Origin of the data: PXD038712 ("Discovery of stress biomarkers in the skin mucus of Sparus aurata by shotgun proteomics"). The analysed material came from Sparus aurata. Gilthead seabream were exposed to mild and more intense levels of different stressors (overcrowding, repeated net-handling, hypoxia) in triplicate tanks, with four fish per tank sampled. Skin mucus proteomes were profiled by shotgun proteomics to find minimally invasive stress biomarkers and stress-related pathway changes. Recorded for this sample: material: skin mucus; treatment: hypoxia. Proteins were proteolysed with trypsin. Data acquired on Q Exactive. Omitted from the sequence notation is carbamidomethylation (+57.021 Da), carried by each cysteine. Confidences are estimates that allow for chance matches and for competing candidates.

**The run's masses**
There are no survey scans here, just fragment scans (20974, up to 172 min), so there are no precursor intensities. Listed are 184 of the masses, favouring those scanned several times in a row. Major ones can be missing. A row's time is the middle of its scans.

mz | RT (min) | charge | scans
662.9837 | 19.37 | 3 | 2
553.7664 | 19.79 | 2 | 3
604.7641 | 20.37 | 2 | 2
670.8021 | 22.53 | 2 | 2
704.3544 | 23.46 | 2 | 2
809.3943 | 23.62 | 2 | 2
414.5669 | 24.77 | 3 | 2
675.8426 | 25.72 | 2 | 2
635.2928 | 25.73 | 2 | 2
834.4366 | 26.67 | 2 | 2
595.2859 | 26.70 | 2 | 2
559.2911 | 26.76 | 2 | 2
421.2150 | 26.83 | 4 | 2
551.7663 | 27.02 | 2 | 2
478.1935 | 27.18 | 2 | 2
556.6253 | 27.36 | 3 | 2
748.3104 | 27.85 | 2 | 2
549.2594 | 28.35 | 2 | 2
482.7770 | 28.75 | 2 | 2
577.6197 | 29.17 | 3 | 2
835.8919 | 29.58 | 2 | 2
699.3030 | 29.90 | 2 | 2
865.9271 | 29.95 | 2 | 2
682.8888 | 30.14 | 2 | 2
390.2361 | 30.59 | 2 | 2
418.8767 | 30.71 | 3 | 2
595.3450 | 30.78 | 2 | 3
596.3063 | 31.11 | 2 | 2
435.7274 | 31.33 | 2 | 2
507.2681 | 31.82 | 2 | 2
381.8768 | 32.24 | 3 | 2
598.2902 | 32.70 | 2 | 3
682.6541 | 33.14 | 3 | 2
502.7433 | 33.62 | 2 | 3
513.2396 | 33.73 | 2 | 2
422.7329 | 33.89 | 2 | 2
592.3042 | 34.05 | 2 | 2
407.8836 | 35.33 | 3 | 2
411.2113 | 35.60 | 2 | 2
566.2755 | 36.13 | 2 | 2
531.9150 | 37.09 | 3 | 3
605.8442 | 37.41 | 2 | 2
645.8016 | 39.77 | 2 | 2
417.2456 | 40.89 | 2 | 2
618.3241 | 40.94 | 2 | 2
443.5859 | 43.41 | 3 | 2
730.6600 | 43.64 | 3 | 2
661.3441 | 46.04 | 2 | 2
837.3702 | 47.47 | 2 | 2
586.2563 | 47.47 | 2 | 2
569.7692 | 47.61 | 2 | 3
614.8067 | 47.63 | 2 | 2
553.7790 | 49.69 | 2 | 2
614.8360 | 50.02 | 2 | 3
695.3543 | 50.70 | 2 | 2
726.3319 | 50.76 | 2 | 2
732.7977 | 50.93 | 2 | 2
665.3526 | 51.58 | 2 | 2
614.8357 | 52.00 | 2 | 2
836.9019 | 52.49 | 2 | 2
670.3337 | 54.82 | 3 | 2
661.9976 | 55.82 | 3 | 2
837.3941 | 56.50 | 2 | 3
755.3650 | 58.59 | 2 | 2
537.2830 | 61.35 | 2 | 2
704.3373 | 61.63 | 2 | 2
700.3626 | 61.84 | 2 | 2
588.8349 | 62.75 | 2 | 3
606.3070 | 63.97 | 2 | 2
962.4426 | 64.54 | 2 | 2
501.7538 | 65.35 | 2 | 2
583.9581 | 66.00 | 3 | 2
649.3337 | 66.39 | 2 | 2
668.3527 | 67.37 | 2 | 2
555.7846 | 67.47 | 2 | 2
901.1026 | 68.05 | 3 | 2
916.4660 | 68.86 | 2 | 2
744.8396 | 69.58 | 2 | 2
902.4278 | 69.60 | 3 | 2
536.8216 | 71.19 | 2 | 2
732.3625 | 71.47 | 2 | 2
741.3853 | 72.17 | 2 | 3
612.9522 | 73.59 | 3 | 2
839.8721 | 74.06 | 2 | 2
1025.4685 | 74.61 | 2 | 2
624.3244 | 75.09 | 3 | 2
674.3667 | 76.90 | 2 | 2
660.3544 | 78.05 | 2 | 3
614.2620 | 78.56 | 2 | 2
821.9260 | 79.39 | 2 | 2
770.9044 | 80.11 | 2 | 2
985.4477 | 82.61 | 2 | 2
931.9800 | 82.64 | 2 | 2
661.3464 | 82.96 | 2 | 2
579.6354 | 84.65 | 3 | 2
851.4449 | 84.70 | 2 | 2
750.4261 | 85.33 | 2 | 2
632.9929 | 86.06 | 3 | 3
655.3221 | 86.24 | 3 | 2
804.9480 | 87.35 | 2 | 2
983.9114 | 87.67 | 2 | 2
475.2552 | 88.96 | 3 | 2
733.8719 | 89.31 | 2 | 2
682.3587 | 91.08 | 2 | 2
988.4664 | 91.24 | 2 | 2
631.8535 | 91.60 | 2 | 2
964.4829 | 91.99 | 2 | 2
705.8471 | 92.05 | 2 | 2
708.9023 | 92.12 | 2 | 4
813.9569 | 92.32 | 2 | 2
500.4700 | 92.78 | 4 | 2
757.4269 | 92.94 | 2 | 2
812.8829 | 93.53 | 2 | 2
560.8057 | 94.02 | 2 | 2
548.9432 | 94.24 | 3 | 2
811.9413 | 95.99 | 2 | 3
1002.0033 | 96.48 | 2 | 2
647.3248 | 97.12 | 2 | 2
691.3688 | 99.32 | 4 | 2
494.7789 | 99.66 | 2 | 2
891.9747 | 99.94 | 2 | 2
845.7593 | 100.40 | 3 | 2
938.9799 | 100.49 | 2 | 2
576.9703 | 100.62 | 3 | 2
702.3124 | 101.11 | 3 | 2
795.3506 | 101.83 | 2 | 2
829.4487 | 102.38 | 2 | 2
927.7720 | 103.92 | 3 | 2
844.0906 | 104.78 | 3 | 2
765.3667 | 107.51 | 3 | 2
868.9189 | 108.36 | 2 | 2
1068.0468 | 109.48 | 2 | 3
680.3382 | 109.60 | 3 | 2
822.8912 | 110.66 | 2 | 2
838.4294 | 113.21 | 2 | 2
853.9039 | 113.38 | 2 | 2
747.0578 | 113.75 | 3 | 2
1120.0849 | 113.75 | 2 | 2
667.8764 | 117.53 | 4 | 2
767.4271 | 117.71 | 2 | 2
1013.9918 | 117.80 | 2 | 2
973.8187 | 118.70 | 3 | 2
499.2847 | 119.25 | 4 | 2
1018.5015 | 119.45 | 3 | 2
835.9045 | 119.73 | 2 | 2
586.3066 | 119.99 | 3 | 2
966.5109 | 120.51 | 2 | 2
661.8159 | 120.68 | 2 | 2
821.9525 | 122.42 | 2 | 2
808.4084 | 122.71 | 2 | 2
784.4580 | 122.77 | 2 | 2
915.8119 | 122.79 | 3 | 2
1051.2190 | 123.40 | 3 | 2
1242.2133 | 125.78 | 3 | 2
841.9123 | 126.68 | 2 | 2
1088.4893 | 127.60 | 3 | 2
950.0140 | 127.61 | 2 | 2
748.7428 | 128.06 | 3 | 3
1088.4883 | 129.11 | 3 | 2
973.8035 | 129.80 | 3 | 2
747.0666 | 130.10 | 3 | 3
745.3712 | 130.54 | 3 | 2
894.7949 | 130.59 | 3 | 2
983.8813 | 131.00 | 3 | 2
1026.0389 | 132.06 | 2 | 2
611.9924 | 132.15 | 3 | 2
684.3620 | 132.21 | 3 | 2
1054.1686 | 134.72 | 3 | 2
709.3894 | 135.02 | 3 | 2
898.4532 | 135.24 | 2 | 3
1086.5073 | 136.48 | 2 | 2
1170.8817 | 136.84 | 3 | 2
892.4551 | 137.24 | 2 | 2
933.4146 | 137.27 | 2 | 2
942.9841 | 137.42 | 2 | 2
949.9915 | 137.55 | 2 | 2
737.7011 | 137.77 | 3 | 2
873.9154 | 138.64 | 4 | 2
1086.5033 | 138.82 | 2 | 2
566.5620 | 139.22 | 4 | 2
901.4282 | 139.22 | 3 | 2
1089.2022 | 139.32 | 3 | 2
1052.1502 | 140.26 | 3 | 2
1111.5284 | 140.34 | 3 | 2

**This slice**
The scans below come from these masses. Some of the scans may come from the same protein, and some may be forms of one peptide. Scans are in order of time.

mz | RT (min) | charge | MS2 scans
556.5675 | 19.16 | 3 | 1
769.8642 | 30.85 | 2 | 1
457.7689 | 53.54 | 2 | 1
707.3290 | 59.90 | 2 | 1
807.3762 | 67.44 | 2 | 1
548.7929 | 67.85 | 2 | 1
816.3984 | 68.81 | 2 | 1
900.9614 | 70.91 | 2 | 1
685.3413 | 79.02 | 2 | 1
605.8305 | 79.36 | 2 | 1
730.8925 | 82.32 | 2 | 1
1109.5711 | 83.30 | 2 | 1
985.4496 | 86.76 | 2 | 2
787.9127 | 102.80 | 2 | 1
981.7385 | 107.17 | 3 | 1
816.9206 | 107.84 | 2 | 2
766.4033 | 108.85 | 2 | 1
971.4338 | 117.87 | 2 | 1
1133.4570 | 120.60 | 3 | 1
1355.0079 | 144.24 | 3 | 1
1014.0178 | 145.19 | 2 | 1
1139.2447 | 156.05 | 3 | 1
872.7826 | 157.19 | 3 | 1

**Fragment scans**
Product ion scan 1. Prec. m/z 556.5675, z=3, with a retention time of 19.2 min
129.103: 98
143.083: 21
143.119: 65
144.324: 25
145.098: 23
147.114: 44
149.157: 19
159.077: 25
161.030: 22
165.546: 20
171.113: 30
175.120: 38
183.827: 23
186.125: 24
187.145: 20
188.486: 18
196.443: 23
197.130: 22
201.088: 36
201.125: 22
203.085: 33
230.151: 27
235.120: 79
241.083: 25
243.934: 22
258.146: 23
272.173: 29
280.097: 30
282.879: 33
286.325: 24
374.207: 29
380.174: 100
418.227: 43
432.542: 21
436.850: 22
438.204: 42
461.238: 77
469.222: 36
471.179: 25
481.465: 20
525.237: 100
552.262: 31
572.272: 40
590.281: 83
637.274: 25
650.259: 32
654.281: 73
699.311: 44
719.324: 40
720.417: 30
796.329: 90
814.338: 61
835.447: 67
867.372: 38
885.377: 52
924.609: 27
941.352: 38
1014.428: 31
Top candidate: HPYATEDAEESSGM(+15.99)K
Confidence in the match: 0.99
From: Grainyhead-like transcription factor 1 (GRHL1, A0A671YQB3)
Assigned peaks:
mz,ion
147.114,y1
438.204,y4
525.237,y5
654.281,y6
235.120,b2
469.222,b4
699.311,b6
814.338,b7
885.377,b8
1014.428,b9
129.103,y1-18
230.151,y2-64
374.207,y4-64
461.238,y5-64
590.281,y6-64
719.324,y7-64
380.174,b3-18
552.262,b5-18
796.329,b7-18
867.372,b8-18
650.259,b12-18^2+

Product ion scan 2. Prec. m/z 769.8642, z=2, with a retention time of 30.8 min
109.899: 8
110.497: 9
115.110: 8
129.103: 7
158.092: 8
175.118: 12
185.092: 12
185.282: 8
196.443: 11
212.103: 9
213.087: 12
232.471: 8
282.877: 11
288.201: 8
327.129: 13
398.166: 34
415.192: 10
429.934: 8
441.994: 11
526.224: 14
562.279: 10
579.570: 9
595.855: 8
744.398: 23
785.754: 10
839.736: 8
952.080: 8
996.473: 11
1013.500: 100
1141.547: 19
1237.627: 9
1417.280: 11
Top candidate: DPNAQPGDAGEQAIR
Confidence in the match: 0.99
From: Vinculin (VCL, A0A671YIS2)
Assigned peaks:
mz,ion
175.118,y1
288.201,y2
744.398,y7
1013.500,y10
1141.547,y11
213.087,b2
327.129,b3
398.166,b4
526.224,b5
158.092,y1-17
996.473,y10-17
562.279,y11-18^2+
185.092,a2
212.103,internal PN

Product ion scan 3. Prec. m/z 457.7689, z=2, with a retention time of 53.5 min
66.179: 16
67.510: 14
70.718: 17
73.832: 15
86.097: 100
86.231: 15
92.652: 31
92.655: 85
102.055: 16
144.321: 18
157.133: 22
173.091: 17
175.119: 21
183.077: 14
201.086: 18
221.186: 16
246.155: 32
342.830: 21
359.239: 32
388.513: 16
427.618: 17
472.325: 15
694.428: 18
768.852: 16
Top candidate: EAELLIAR
Confidence in the match: 0.99
From: T-complex protein 1 subunit beta (CCT2, A0A671W8P1)
Assigned peaks:
mz,ion
175.119,y1
246.155,y2
359.239,y3
472.325,y4
201.086,b2
183.077,b2-18
102.055,a1
173.091,a2
86.097,immonium L/I

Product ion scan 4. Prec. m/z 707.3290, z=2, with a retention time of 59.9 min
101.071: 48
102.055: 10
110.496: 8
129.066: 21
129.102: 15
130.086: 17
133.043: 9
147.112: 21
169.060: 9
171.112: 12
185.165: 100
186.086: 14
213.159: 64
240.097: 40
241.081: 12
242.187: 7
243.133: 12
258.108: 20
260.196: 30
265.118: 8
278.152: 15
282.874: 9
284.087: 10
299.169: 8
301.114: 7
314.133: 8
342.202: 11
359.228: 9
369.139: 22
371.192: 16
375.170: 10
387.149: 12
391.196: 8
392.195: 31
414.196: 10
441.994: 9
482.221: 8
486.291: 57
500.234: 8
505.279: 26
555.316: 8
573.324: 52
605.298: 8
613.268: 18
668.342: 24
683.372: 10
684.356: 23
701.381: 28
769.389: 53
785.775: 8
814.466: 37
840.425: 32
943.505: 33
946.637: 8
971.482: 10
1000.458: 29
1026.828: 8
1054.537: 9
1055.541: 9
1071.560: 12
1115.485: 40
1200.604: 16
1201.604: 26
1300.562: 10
Top candidate: LGQDCATYLNMK
Confidence in the match: 0.99
From: Si:ch211-210b2.2 (LOC115569421, A0A671TIB5)
Assigned peaks:
mz,ion
147.112,y1
278.152,y2
392.195,y3
505.279,y4
668.342,y5
769.389,y6
840.425,y7
1000.458,y8
1115.485,y9
1300.562,y11
171.112,b2
299.169,b3
414.196,b4
129.102,y1-18
130.086,y1-17
375.170,y3-17
613.268,y10-18^2+
301.114,internal GQD
391.196,internal YLN
101.071,immonium Q
133.043,immonium C(cam)
Looks chimeric with: VLEQEIQSPELK (2+), giving b2 213.159, y2 260.196, b3 342.202, y4 486.291, y5 573.324, y6 701.381, y7 814.466, y8 943.505, y9 1071.560, y10 1200.604

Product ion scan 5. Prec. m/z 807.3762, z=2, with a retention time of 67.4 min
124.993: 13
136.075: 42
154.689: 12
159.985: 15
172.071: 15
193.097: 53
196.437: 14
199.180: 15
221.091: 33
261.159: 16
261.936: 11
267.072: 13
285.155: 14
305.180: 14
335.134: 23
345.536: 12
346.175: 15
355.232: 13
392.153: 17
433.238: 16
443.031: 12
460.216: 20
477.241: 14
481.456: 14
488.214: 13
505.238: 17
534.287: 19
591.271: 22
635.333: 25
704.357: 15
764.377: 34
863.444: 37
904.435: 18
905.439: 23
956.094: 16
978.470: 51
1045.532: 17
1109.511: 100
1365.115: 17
Top candidate: GYGNIMDVETTGASAK
Confidence in the match: 0.99
From: Lysozyme g (LOC115585860, A0A671VMJ2)
Assigned peaks:
mz,ion
305.180,y3
433.238,y5
534.287,y6
635.333,y7
764.377,y8
863.444,y9
978.470,y10
1109.511,y11
221.091,b2
392.153,b4
505.238,b5
488.214,b5-17
193.097,a2
477.241,a5
172.071,internal GN
285.155,internal GNI
335.134,internal YGN
136.075,immonium Y
Looks chimeric with: LLQQEVEAINGSADK (2+), giving b3 355.232, y6 591.271, y7 704.357, y9 904.435

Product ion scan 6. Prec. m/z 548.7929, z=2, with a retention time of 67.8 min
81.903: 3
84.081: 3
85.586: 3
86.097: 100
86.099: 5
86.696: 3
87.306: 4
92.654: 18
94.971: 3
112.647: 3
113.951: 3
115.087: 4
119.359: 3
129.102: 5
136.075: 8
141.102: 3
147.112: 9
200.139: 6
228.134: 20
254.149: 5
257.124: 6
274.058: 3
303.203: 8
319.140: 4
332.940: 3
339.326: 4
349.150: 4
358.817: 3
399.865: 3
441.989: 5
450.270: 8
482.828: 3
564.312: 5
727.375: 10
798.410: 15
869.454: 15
Top candidate: GGIAAYNFGVK
Confidence in the match: 0.99
From: Lysozyme g (lys, B2RFG5)
Assigned peaks:
mz,ion
147.112,y1
303.203,y3
450.270,y4
564.312,y5
727.375,y6
798.410,y7
869.454,y8
228.134,b3
129.102,y1-18
200.139,a3
319.140,internal NFG
349.150,internal AYN
84.081,immonium K-17
86.097,immonium L/I
136.075,immonium Y

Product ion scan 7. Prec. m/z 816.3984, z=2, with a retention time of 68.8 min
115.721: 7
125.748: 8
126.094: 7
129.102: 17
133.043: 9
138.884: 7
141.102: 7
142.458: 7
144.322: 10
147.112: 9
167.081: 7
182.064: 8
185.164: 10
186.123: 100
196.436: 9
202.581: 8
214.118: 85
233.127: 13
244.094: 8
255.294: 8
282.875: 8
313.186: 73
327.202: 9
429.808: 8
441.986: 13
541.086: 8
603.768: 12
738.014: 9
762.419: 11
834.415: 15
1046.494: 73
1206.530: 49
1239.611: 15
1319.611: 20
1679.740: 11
Top candidate: NVVICPDASLEEASK
Confidence in the match: 0.90
From: protein deglycase (PARK7, A0A671VZE2)
Assigned peaks:
mz,ion
147.112,y1
834.415,y8
1046.494,y10
1206.530,y11
603.768,y11^2+
1319.611,y12
214.118,b2
313.186,b3
129.102,y1-18
186.123,a2
133.043,immonium C(cam)

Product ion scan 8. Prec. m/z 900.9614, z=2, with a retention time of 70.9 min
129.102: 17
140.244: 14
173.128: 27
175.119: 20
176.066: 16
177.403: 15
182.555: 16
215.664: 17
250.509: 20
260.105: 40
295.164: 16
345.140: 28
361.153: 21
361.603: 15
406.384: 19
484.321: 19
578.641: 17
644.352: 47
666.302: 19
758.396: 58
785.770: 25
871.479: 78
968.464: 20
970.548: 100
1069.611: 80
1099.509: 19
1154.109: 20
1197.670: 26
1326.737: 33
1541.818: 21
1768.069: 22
Top candidate: MQTDQQVVINCPIVR
Confidence in the match: 0.99
From: Vasodilator-stimulated phosphoprotein (vaspb, A0A671V2Q8)
Assigned peaks:
mz,ion
175.119,y1
484.321,y4
644.352,y5
758.396,y6
871.479,y7
970.548,y8
1069.611,y9
1197.670,y10
1541.818,y13
260.105,b2
361.153,b3
345.140,internal QTD

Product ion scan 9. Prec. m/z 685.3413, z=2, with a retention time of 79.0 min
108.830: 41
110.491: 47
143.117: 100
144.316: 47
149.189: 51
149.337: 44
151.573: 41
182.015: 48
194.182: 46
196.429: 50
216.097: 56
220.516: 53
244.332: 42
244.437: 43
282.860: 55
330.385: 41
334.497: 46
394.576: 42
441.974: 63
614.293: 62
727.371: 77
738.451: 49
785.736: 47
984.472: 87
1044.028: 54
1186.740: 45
Top candidate: GISQEQLFEYR
Confidence in the match: 0.90
From: Actinin alpha 4 (ACTN4, A0A671WKF9)
Assigned peaks:
mz,ion
614.293,y4
727.371,y5
984.472,y7
143.117,a2

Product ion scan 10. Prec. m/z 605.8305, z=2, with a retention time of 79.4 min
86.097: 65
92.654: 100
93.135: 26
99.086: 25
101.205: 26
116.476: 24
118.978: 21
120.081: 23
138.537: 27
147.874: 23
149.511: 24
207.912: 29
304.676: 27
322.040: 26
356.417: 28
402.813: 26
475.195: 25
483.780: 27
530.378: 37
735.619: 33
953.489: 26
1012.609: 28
Top candidate: RTQLDEIHAK
Confidence in the match: 0.60
From: SEC14 and spectrin domains 1 (SESTD1, A0A671XVU8), if the peptide is right
Assigned peaks:
mz,ion
953.489,y8
86.097,immonium L/I

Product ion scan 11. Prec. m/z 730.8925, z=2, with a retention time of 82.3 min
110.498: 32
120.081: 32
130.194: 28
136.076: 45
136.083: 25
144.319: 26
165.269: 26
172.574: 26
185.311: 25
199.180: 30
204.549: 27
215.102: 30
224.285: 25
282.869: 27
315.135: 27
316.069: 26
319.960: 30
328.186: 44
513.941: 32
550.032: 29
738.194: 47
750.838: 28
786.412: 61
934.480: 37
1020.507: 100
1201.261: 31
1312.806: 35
Top candidate: VDLLSFTGSTHVGK
Confidence in the match: 0.90
From: aldehyde dehydrogenase (NAD(+)) (ALDH7A1, A0A671URL5)
Assigned peaks:
mz,ion
786.412,y8
1020.507,y10
215.102,b2
328.186,b3
120.081,immonium F

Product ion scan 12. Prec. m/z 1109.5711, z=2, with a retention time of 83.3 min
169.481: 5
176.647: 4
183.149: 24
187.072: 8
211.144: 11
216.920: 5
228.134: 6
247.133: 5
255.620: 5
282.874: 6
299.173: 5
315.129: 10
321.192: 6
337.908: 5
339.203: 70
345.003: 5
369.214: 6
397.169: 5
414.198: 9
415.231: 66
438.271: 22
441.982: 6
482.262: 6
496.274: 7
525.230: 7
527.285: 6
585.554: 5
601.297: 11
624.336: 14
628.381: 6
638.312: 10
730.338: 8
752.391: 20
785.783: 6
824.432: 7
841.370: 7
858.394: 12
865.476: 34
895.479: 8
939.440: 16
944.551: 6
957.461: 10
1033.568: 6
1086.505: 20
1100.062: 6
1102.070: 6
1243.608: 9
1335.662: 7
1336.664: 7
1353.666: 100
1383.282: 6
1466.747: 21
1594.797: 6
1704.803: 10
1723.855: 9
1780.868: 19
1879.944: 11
Top candidate: PIQVGEQLPAVEVQEGEPGNK
Confidence in the match: 0.99
From: Peroxiredoxin-5 (PRDX5, G0T336)
Assigned peaks:
mz,ion
415.231,y4
601.297,y6
730.338,y7
858.394,y8
957.461,y9
1086.505,y10
1353.666,y13
1466.747,y14
1594.797,y15
1723.855,y16
1780.868,y17
1879.944,y18
211.144,b2
339.203,b3
438.271,b4
624.336,b6
752.391,b7
865.476,b8
1033.568,b10
841.370,y8-17
1335.662,y13-18
321.192,b3-18
183.149,a2
187.072,internal GE
228.134,internal QV
315.129,internal GEQ
414.198,internal QVGE
496.274,internal PAVEV
1336.664,y13-18 isotope

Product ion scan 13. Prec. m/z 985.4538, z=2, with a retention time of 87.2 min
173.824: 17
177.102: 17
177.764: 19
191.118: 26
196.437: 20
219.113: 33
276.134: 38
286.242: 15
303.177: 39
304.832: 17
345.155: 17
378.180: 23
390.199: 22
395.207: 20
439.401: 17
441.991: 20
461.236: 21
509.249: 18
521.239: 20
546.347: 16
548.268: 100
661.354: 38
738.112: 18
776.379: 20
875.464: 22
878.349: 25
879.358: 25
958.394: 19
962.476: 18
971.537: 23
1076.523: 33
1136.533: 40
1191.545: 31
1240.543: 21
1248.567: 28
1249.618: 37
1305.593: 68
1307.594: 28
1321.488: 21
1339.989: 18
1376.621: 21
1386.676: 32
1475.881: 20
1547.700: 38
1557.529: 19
Top candidate: FALLQIDSDSDSEASDAGK selected as M+1
Confidence in the match: 0.40
Not ruled out: SGLSSQRGNGGSSGSSSSSQR (0.20)
More than one peptide fits the precursor and some of the fragments.
From: G kinase anchoring protein 1 (GKAP1, A0A671V6F0), if the peptide is right
Assigned peaks, taking the likeliest candidate:
mz,ion
390.199,y4
548.268,y6
879.358,y9
219.113,b2
191.118,a2

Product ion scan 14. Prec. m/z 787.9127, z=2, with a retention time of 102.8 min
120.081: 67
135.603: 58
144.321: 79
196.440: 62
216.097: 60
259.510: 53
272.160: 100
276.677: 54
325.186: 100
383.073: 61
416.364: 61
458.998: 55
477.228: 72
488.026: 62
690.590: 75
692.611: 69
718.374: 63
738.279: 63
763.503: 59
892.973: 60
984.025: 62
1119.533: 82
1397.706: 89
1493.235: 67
Top candidate: SAIALSQWIQENSK
Confidence in the match: 0.90
From: RNA helicase (IFIH1, A0A671Y2L6)
Assigned peaks:
mz,ion
477.228,y4
718.374,y6
1119.533,y9
272.160,b3
325.186,b4-18

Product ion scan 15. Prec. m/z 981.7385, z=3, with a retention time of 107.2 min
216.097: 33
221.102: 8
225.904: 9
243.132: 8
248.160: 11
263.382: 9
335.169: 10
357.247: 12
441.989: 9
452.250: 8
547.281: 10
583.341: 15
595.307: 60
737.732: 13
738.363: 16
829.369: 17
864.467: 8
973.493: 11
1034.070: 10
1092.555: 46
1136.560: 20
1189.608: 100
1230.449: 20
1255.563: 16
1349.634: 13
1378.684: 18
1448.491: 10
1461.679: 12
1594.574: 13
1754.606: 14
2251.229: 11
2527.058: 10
Top candidate: SQVCDDHCIDGCFCPPGTVFDDITK
Confidence in the match: 0.90
From: VWFD domain-containing protein (A0A671WTC0)
Assigned peaks:
mz,ion
248.160,y2
738.363,y6
1092.555,y10
1189.608,y11
595.307,y11^2+
1349.634,y12
216.097,b2
1230.449,b10
1594.574,b13
1754.606,b14
452.250,internal PPGTV

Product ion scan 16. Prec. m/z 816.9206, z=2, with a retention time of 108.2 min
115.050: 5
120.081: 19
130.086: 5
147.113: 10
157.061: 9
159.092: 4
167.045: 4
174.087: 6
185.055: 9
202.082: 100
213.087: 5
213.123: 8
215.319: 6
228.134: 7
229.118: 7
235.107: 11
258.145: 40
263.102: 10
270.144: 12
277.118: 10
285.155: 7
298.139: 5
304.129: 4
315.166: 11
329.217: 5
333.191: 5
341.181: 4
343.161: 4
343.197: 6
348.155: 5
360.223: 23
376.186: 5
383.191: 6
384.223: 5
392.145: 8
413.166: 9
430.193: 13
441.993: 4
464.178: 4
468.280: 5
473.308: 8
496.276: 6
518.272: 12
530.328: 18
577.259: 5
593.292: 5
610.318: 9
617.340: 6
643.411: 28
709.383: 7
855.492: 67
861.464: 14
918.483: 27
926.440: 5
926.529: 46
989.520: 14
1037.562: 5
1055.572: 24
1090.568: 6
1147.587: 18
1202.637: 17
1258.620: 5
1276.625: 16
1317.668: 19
Top candidate: SGLVEGTAGPFVNAWK
Confidence in the match: 0.99
From: VWFD domain-containing protein (A0A671WTC0)
Assigned peaks:
mz,ion
147.113,y1
333.191,y2
518.272,y4
617.340,y5
861.464,y7
918.483,y8
989.520,y9
1090.568,y10
1147.587,y11
1276.625,y12
258.145,b3
130.086,y1-17
1258.620,y12-18
285.155,internal VNA
120.081,immonium F
159.092,immonium W
Looks chimeric with: SNIDFEAPDLGINVK (2+), giving b2 202.082, b3 315.166, y3 360.223, b4 430.193, y4 473.308, y5 530.328, b5 577.259, y6 643.411, y8 855.492, y9 926.529, y10 1055.572, y11 1202.637, y12 1317.668

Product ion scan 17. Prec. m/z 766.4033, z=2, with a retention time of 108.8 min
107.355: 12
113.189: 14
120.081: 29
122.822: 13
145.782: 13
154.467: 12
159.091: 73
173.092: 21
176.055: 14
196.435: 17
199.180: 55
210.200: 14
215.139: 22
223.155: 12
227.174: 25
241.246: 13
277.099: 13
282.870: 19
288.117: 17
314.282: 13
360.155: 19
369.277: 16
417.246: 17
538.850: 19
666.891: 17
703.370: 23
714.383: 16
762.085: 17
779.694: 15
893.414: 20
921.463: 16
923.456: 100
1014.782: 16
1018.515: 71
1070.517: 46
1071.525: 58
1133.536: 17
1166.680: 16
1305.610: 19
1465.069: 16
Top candidate: LLTADPFDLEAQAK
Confidence in the match: 0.90
From: DNA-damage inducible protein 2 (DDI2, A0A671WG76)
Assigned peaks:
mz,ion
417.246,y4
921.463,y8
1018.515,y9
1133.536,y10
1305.610,y12
227.174,b2
199.180,a2
288.117,internal TAD
360.155,internal DPF
120.081,immonium F

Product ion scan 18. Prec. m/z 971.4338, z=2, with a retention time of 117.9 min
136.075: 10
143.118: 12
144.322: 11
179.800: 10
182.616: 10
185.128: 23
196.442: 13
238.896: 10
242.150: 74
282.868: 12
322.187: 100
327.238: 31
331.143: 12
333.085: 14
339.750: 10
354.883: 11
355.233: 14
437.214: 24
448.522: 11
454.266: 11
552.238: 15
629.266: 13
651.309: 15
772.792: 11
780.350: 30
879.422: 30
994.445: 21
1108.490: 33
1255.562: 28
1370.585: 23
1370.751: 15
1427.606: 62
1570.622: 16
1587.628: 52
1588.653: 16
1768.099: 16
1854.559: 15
Top candidate: LAGLCGDFNDVEVDDFR
Confidence in the match: 0.99
From: VWFD domain-containing protein (A0A671WTC0)
Assigned peaks:
mz,ion
322.187,y2
437.214,y3
552.238,y4
651.309,y5
780.350,y6
879.422,y7
994.445,y8
1108.490,y9
1255.562,y10
1370.585,y11
1427.606,y12
1587.628,y13
185.128,b2
242.150,b3
355.233,b4
1570.622,y13-17
327.238,a4
331.143,internal GLC
333.085,internal CGD

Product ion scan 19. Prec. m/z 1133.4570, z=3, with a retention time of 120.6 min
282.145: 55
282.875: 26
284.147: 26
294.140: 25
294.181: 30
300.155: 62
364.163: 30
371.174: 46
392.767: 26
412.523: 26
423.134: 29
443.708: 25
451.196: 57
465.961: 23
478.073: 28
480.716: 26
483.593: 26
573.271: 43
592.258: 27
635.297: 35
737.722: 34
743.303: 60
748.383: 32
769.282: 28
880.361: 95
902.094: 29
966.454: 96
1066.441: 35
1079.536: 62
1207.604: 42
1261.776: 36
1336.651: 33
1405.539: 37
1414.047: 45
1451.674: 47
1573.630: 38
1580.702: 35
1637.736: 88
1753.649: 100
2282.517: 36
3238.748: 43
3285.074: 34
Top candidate: TPTICPLFCDYYNPDGECEWHYESCGK
Confidence in the match: 0.90
From: VWFD domain-containing protein (A0A671WTC0)
Assigned peaks:
mz,ion
364.163,y3
451.196,y4
743.303,y6
880.361,y7
1066.441,y8
1753.649,y14
300.155,b3
573.271,b5
282.145,b3-18
371.174,internal ICP
423.134,internal FCD

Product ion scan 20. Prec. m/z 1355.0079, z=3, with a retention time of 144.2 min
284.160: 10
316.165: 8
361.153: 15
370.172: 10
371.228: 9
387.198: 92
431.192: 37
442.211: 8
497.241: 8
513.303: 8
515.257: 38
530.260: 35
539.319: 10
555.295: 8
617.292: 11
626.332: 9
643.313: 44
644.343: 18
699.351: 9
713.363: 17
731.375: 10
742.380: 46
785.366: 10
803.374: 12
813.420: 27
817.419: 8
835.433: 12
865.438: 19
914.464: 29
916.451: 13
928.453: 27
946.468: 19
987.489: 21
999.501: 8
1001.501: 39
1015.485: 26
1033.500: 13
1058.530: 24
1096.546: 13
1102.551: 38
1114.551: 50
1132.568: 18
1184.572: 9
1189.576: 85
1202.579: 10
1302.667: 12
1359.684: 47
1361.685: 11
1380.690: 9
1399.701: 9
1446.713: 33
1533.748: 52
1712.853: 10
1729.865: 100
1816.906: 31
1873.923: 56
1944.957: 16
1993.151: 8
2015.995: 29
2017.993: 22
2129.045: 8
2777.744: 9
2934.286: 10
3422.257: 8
Top candidate: ASLVCLSSQSVPFADVSWLAAGSPVSSGISTSTAVQQPDR
Confidence in the match: 0.99
From: Ig-like domain-containing protein (A0A671Z0T2)
Assigned peaks:
mz,ion
387.198,y3
515.257,y4
643.313,y5
742.380,y6
813.420,y7
914.464,y8
1001.501,y9
1102.551,y10
1189.576,y11
1302.667,y12
1359.684,y13
1446.713,y14
1533.748,y15
1729.865,y17
865.438,y17^2+
1816.906,y18
1873.923,y19
1944.957,y20
2015.995,y21
371.228,b4
644.343,b6
731.375,b7
946.468,b9
1033.500,b10
1132.568,b11
370.172,y3-17
497.241,y4-18
1712.853,y17-17
999.501,y21-18^2+
626.332,b6-18
713.363,b7-18
928.453,b9-18
1015.485,b10-18
1114.551,b11-18
284.160,internal SVP
316.165,internal PFA
361.153,internal CLS
431.192,internal PFAD
530.260,internal PFADV
617.292,internal PFADVS

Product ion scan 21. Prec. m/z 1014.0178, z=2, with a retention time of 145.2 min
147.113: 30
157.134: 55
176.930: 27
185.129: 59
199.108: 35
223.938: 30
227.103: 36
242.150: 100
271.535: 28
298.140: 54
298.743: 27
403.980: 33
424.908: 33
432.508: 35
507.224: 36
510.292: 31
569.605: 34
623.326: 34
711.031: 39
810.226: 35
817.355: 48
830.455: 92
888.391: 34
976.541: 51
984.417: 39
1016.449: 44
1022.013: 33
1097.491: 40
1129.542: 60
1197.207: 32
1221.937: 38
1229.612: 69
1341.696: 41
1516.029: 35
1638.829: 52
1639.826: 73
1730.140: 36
Top candidate: ALGFPEALVIQAYFACEK
Confidence in the match: 0.99
From: UV excision repair protein RAD23 (RAD23A, A0A671XQR5)
Assigned peaks:
mz,ion
147.113,y1
507.224,y4
817.355,y6
888.391,y7
1016.449,y8
1129.542,y9
1341.696,y11
1638.829,y14
185.129,b2
242.150,b3
157.134,a2
298.140,internal PEA
510.292,internal PEALV
1639.826,y14 isotope

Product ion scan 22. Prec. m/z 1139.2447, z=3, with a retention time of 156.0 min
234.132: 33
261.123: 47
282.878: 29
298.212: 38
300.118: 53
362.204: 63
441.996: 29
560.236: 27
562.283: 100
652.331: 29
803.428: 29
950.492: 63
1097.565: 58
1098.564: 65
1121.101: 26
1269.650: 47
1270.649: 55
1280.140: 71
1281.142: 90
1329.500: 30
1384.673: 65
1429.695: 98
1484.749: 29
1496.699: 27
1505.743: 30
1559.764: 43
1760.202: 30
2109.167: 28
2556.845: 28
Top candidate: LLAPYPSDPALATLVDSWVDTAFFQLAEGSAK and a sodium ion in place of a proton (+21.982 Da), position not fixed by the fragments
Confidence in the match: 0.40
From: Aminoacyl tRNA synthetase complex interacting multifunctional protein 2 (AIMP2, A0A671XE01), if the peptide is right
Assigned peaks:
mz,ion
362.204,y4
562.283,y6
803.428,y8
950.492,y9
1097.565,y10
1269.650,y12
1384.673,y13
1280.140,y24^2+
1429.695,y27^2+
1559.764,y29^2+
298.212,b3
261.123,internal PY
300.118,internal PSD
560.236,internal PYPSD
1098.564,y10 isotope
1270.649,y12 isotope

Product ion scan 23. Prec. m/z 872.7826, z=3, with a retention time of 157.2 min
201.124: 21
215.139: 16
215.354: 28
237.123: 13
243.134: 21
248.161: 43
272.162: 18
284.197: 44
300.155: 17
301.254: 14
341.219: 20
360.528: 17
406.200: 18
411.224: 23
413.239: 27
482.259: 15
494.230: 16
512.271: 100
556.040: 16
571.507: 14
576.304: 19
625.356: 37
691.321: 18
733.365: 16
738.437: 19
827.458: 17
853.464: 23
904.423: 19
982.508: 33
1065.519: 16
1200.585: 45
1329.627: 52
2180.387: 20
Top candidate: GILEYLTVAEVVESMEDLITYTK
Confidence in the match: 0.99
From: Vinculin (VCL, A0A671YIS2)
Assigned peaks:
mz,ion
248.161,y2
411.224,y3
512.271,y4
625.356,y5
738.437,y6
853.464,y7
982.508,y8
1200.585,y10
1329.627,y11
284.197,b3
413.239,b4
576.304,b5
201.124,internal TV
215.139,internal LT
243.134,internal LE
272.162,internal TVA
300.155,internal VAE
406.200,internal LEY

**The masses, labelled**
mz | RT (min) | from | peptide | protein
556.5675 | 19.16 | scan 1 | HPYATEDAEESSGM(+15.99)K | GRHL1
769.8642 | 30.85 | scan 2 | DPNAQPGDAGEQAIR | VCL
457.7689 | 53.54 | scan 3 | EAELLIAR | CCT2
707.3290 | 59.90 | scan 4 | LGQDCATYLNMK | Si:ch211-210b2.2 (A0A671TIB5)
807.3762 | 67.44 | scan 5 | GYGNIMDVETTGASAK | Lysozyme g (A0A671VMJ2)
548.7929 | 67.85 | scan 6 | GGIAAYNFGVK | lys
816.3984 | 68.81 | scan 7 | NVVICPDASLEEASK | PARK7
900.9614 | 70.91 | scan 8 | MQTDQQVVINCPIVR | vaspb
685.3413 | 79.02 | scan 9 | GISQEQLFEYR | ACTN4
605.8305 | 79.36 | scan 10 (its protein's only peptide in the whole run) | RTQLDEIHAK (uncertain) | SESTD1, if the peptide is right (rests on one peptide)
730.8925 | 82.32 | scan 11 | VDLLSFTGSTHVGK | ALDH7A1
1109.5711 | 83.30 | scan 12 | PIQVGEQLPAVEVQEGEPGNK | PRDX5
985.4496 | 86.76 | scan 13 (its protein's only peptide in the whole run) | FALLQIDSDSDSEASDAGK selected as M+1 (only a guess) | GKAP1, if the peptide is right (rests on one peptide)
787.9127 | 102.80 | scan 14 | SAIALSQWIQENSK | IFIH1
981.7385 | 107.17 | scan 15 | SQVCDDHCIDGCFCPPGTVFDDITK | VWFD domain-containing protein (A0A671WTC0)
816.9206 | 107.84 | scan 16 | SGLVEGTAGPFVNAWK | VWFD domain-containing protein (A0A671WTC0)
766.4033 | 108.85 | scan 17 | LLTADPFDLEAQAK | DDI2
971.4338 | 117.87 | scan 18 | LAGLCGDFNDVEVDDFR | VWFD domain-containing protein (A0A671WTC0)
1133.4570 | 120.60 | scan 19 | TPTICPLFCDYYNPDGECEWHYESCGK | VWFD domain-containing protein (A0A671WTC0)
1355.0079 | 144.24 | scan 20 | ASLVCLSSQSVPFADVSWLAAGSPVSSGISTSTAVQQPDR | Ig-like domain-containing protein (A0A671Z0T2)
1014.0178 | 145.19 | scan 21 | ALGFPEALVIQAYFACEK | RAD23A
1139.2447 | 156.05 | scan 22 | LLAPYPSDPALATLVDSWVDTAFFQLAEGSAK, carrying a sodium ion in place of a proton (+21.982 Da) at an undetermined site (only a guess) | AIMP2, if the peptide is right
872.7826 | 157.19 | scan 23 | GILEYLTVAEVVESMEDLITYTK | VCL

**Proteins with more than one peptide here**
- Scans 2 and 23: 2 peptides of Vinculin (VCL, A0A671YIS2). These scans cover residues 140-162 and 286-300 of its 1066 residues.
- Scans 15, 16, 18 and 19: 4 peptides of VWFD domain-containing protein (A0A671WTC0). These scans cover residues 289-313, 489-505, 508-523 and 1076-1102 of its 1322 residues.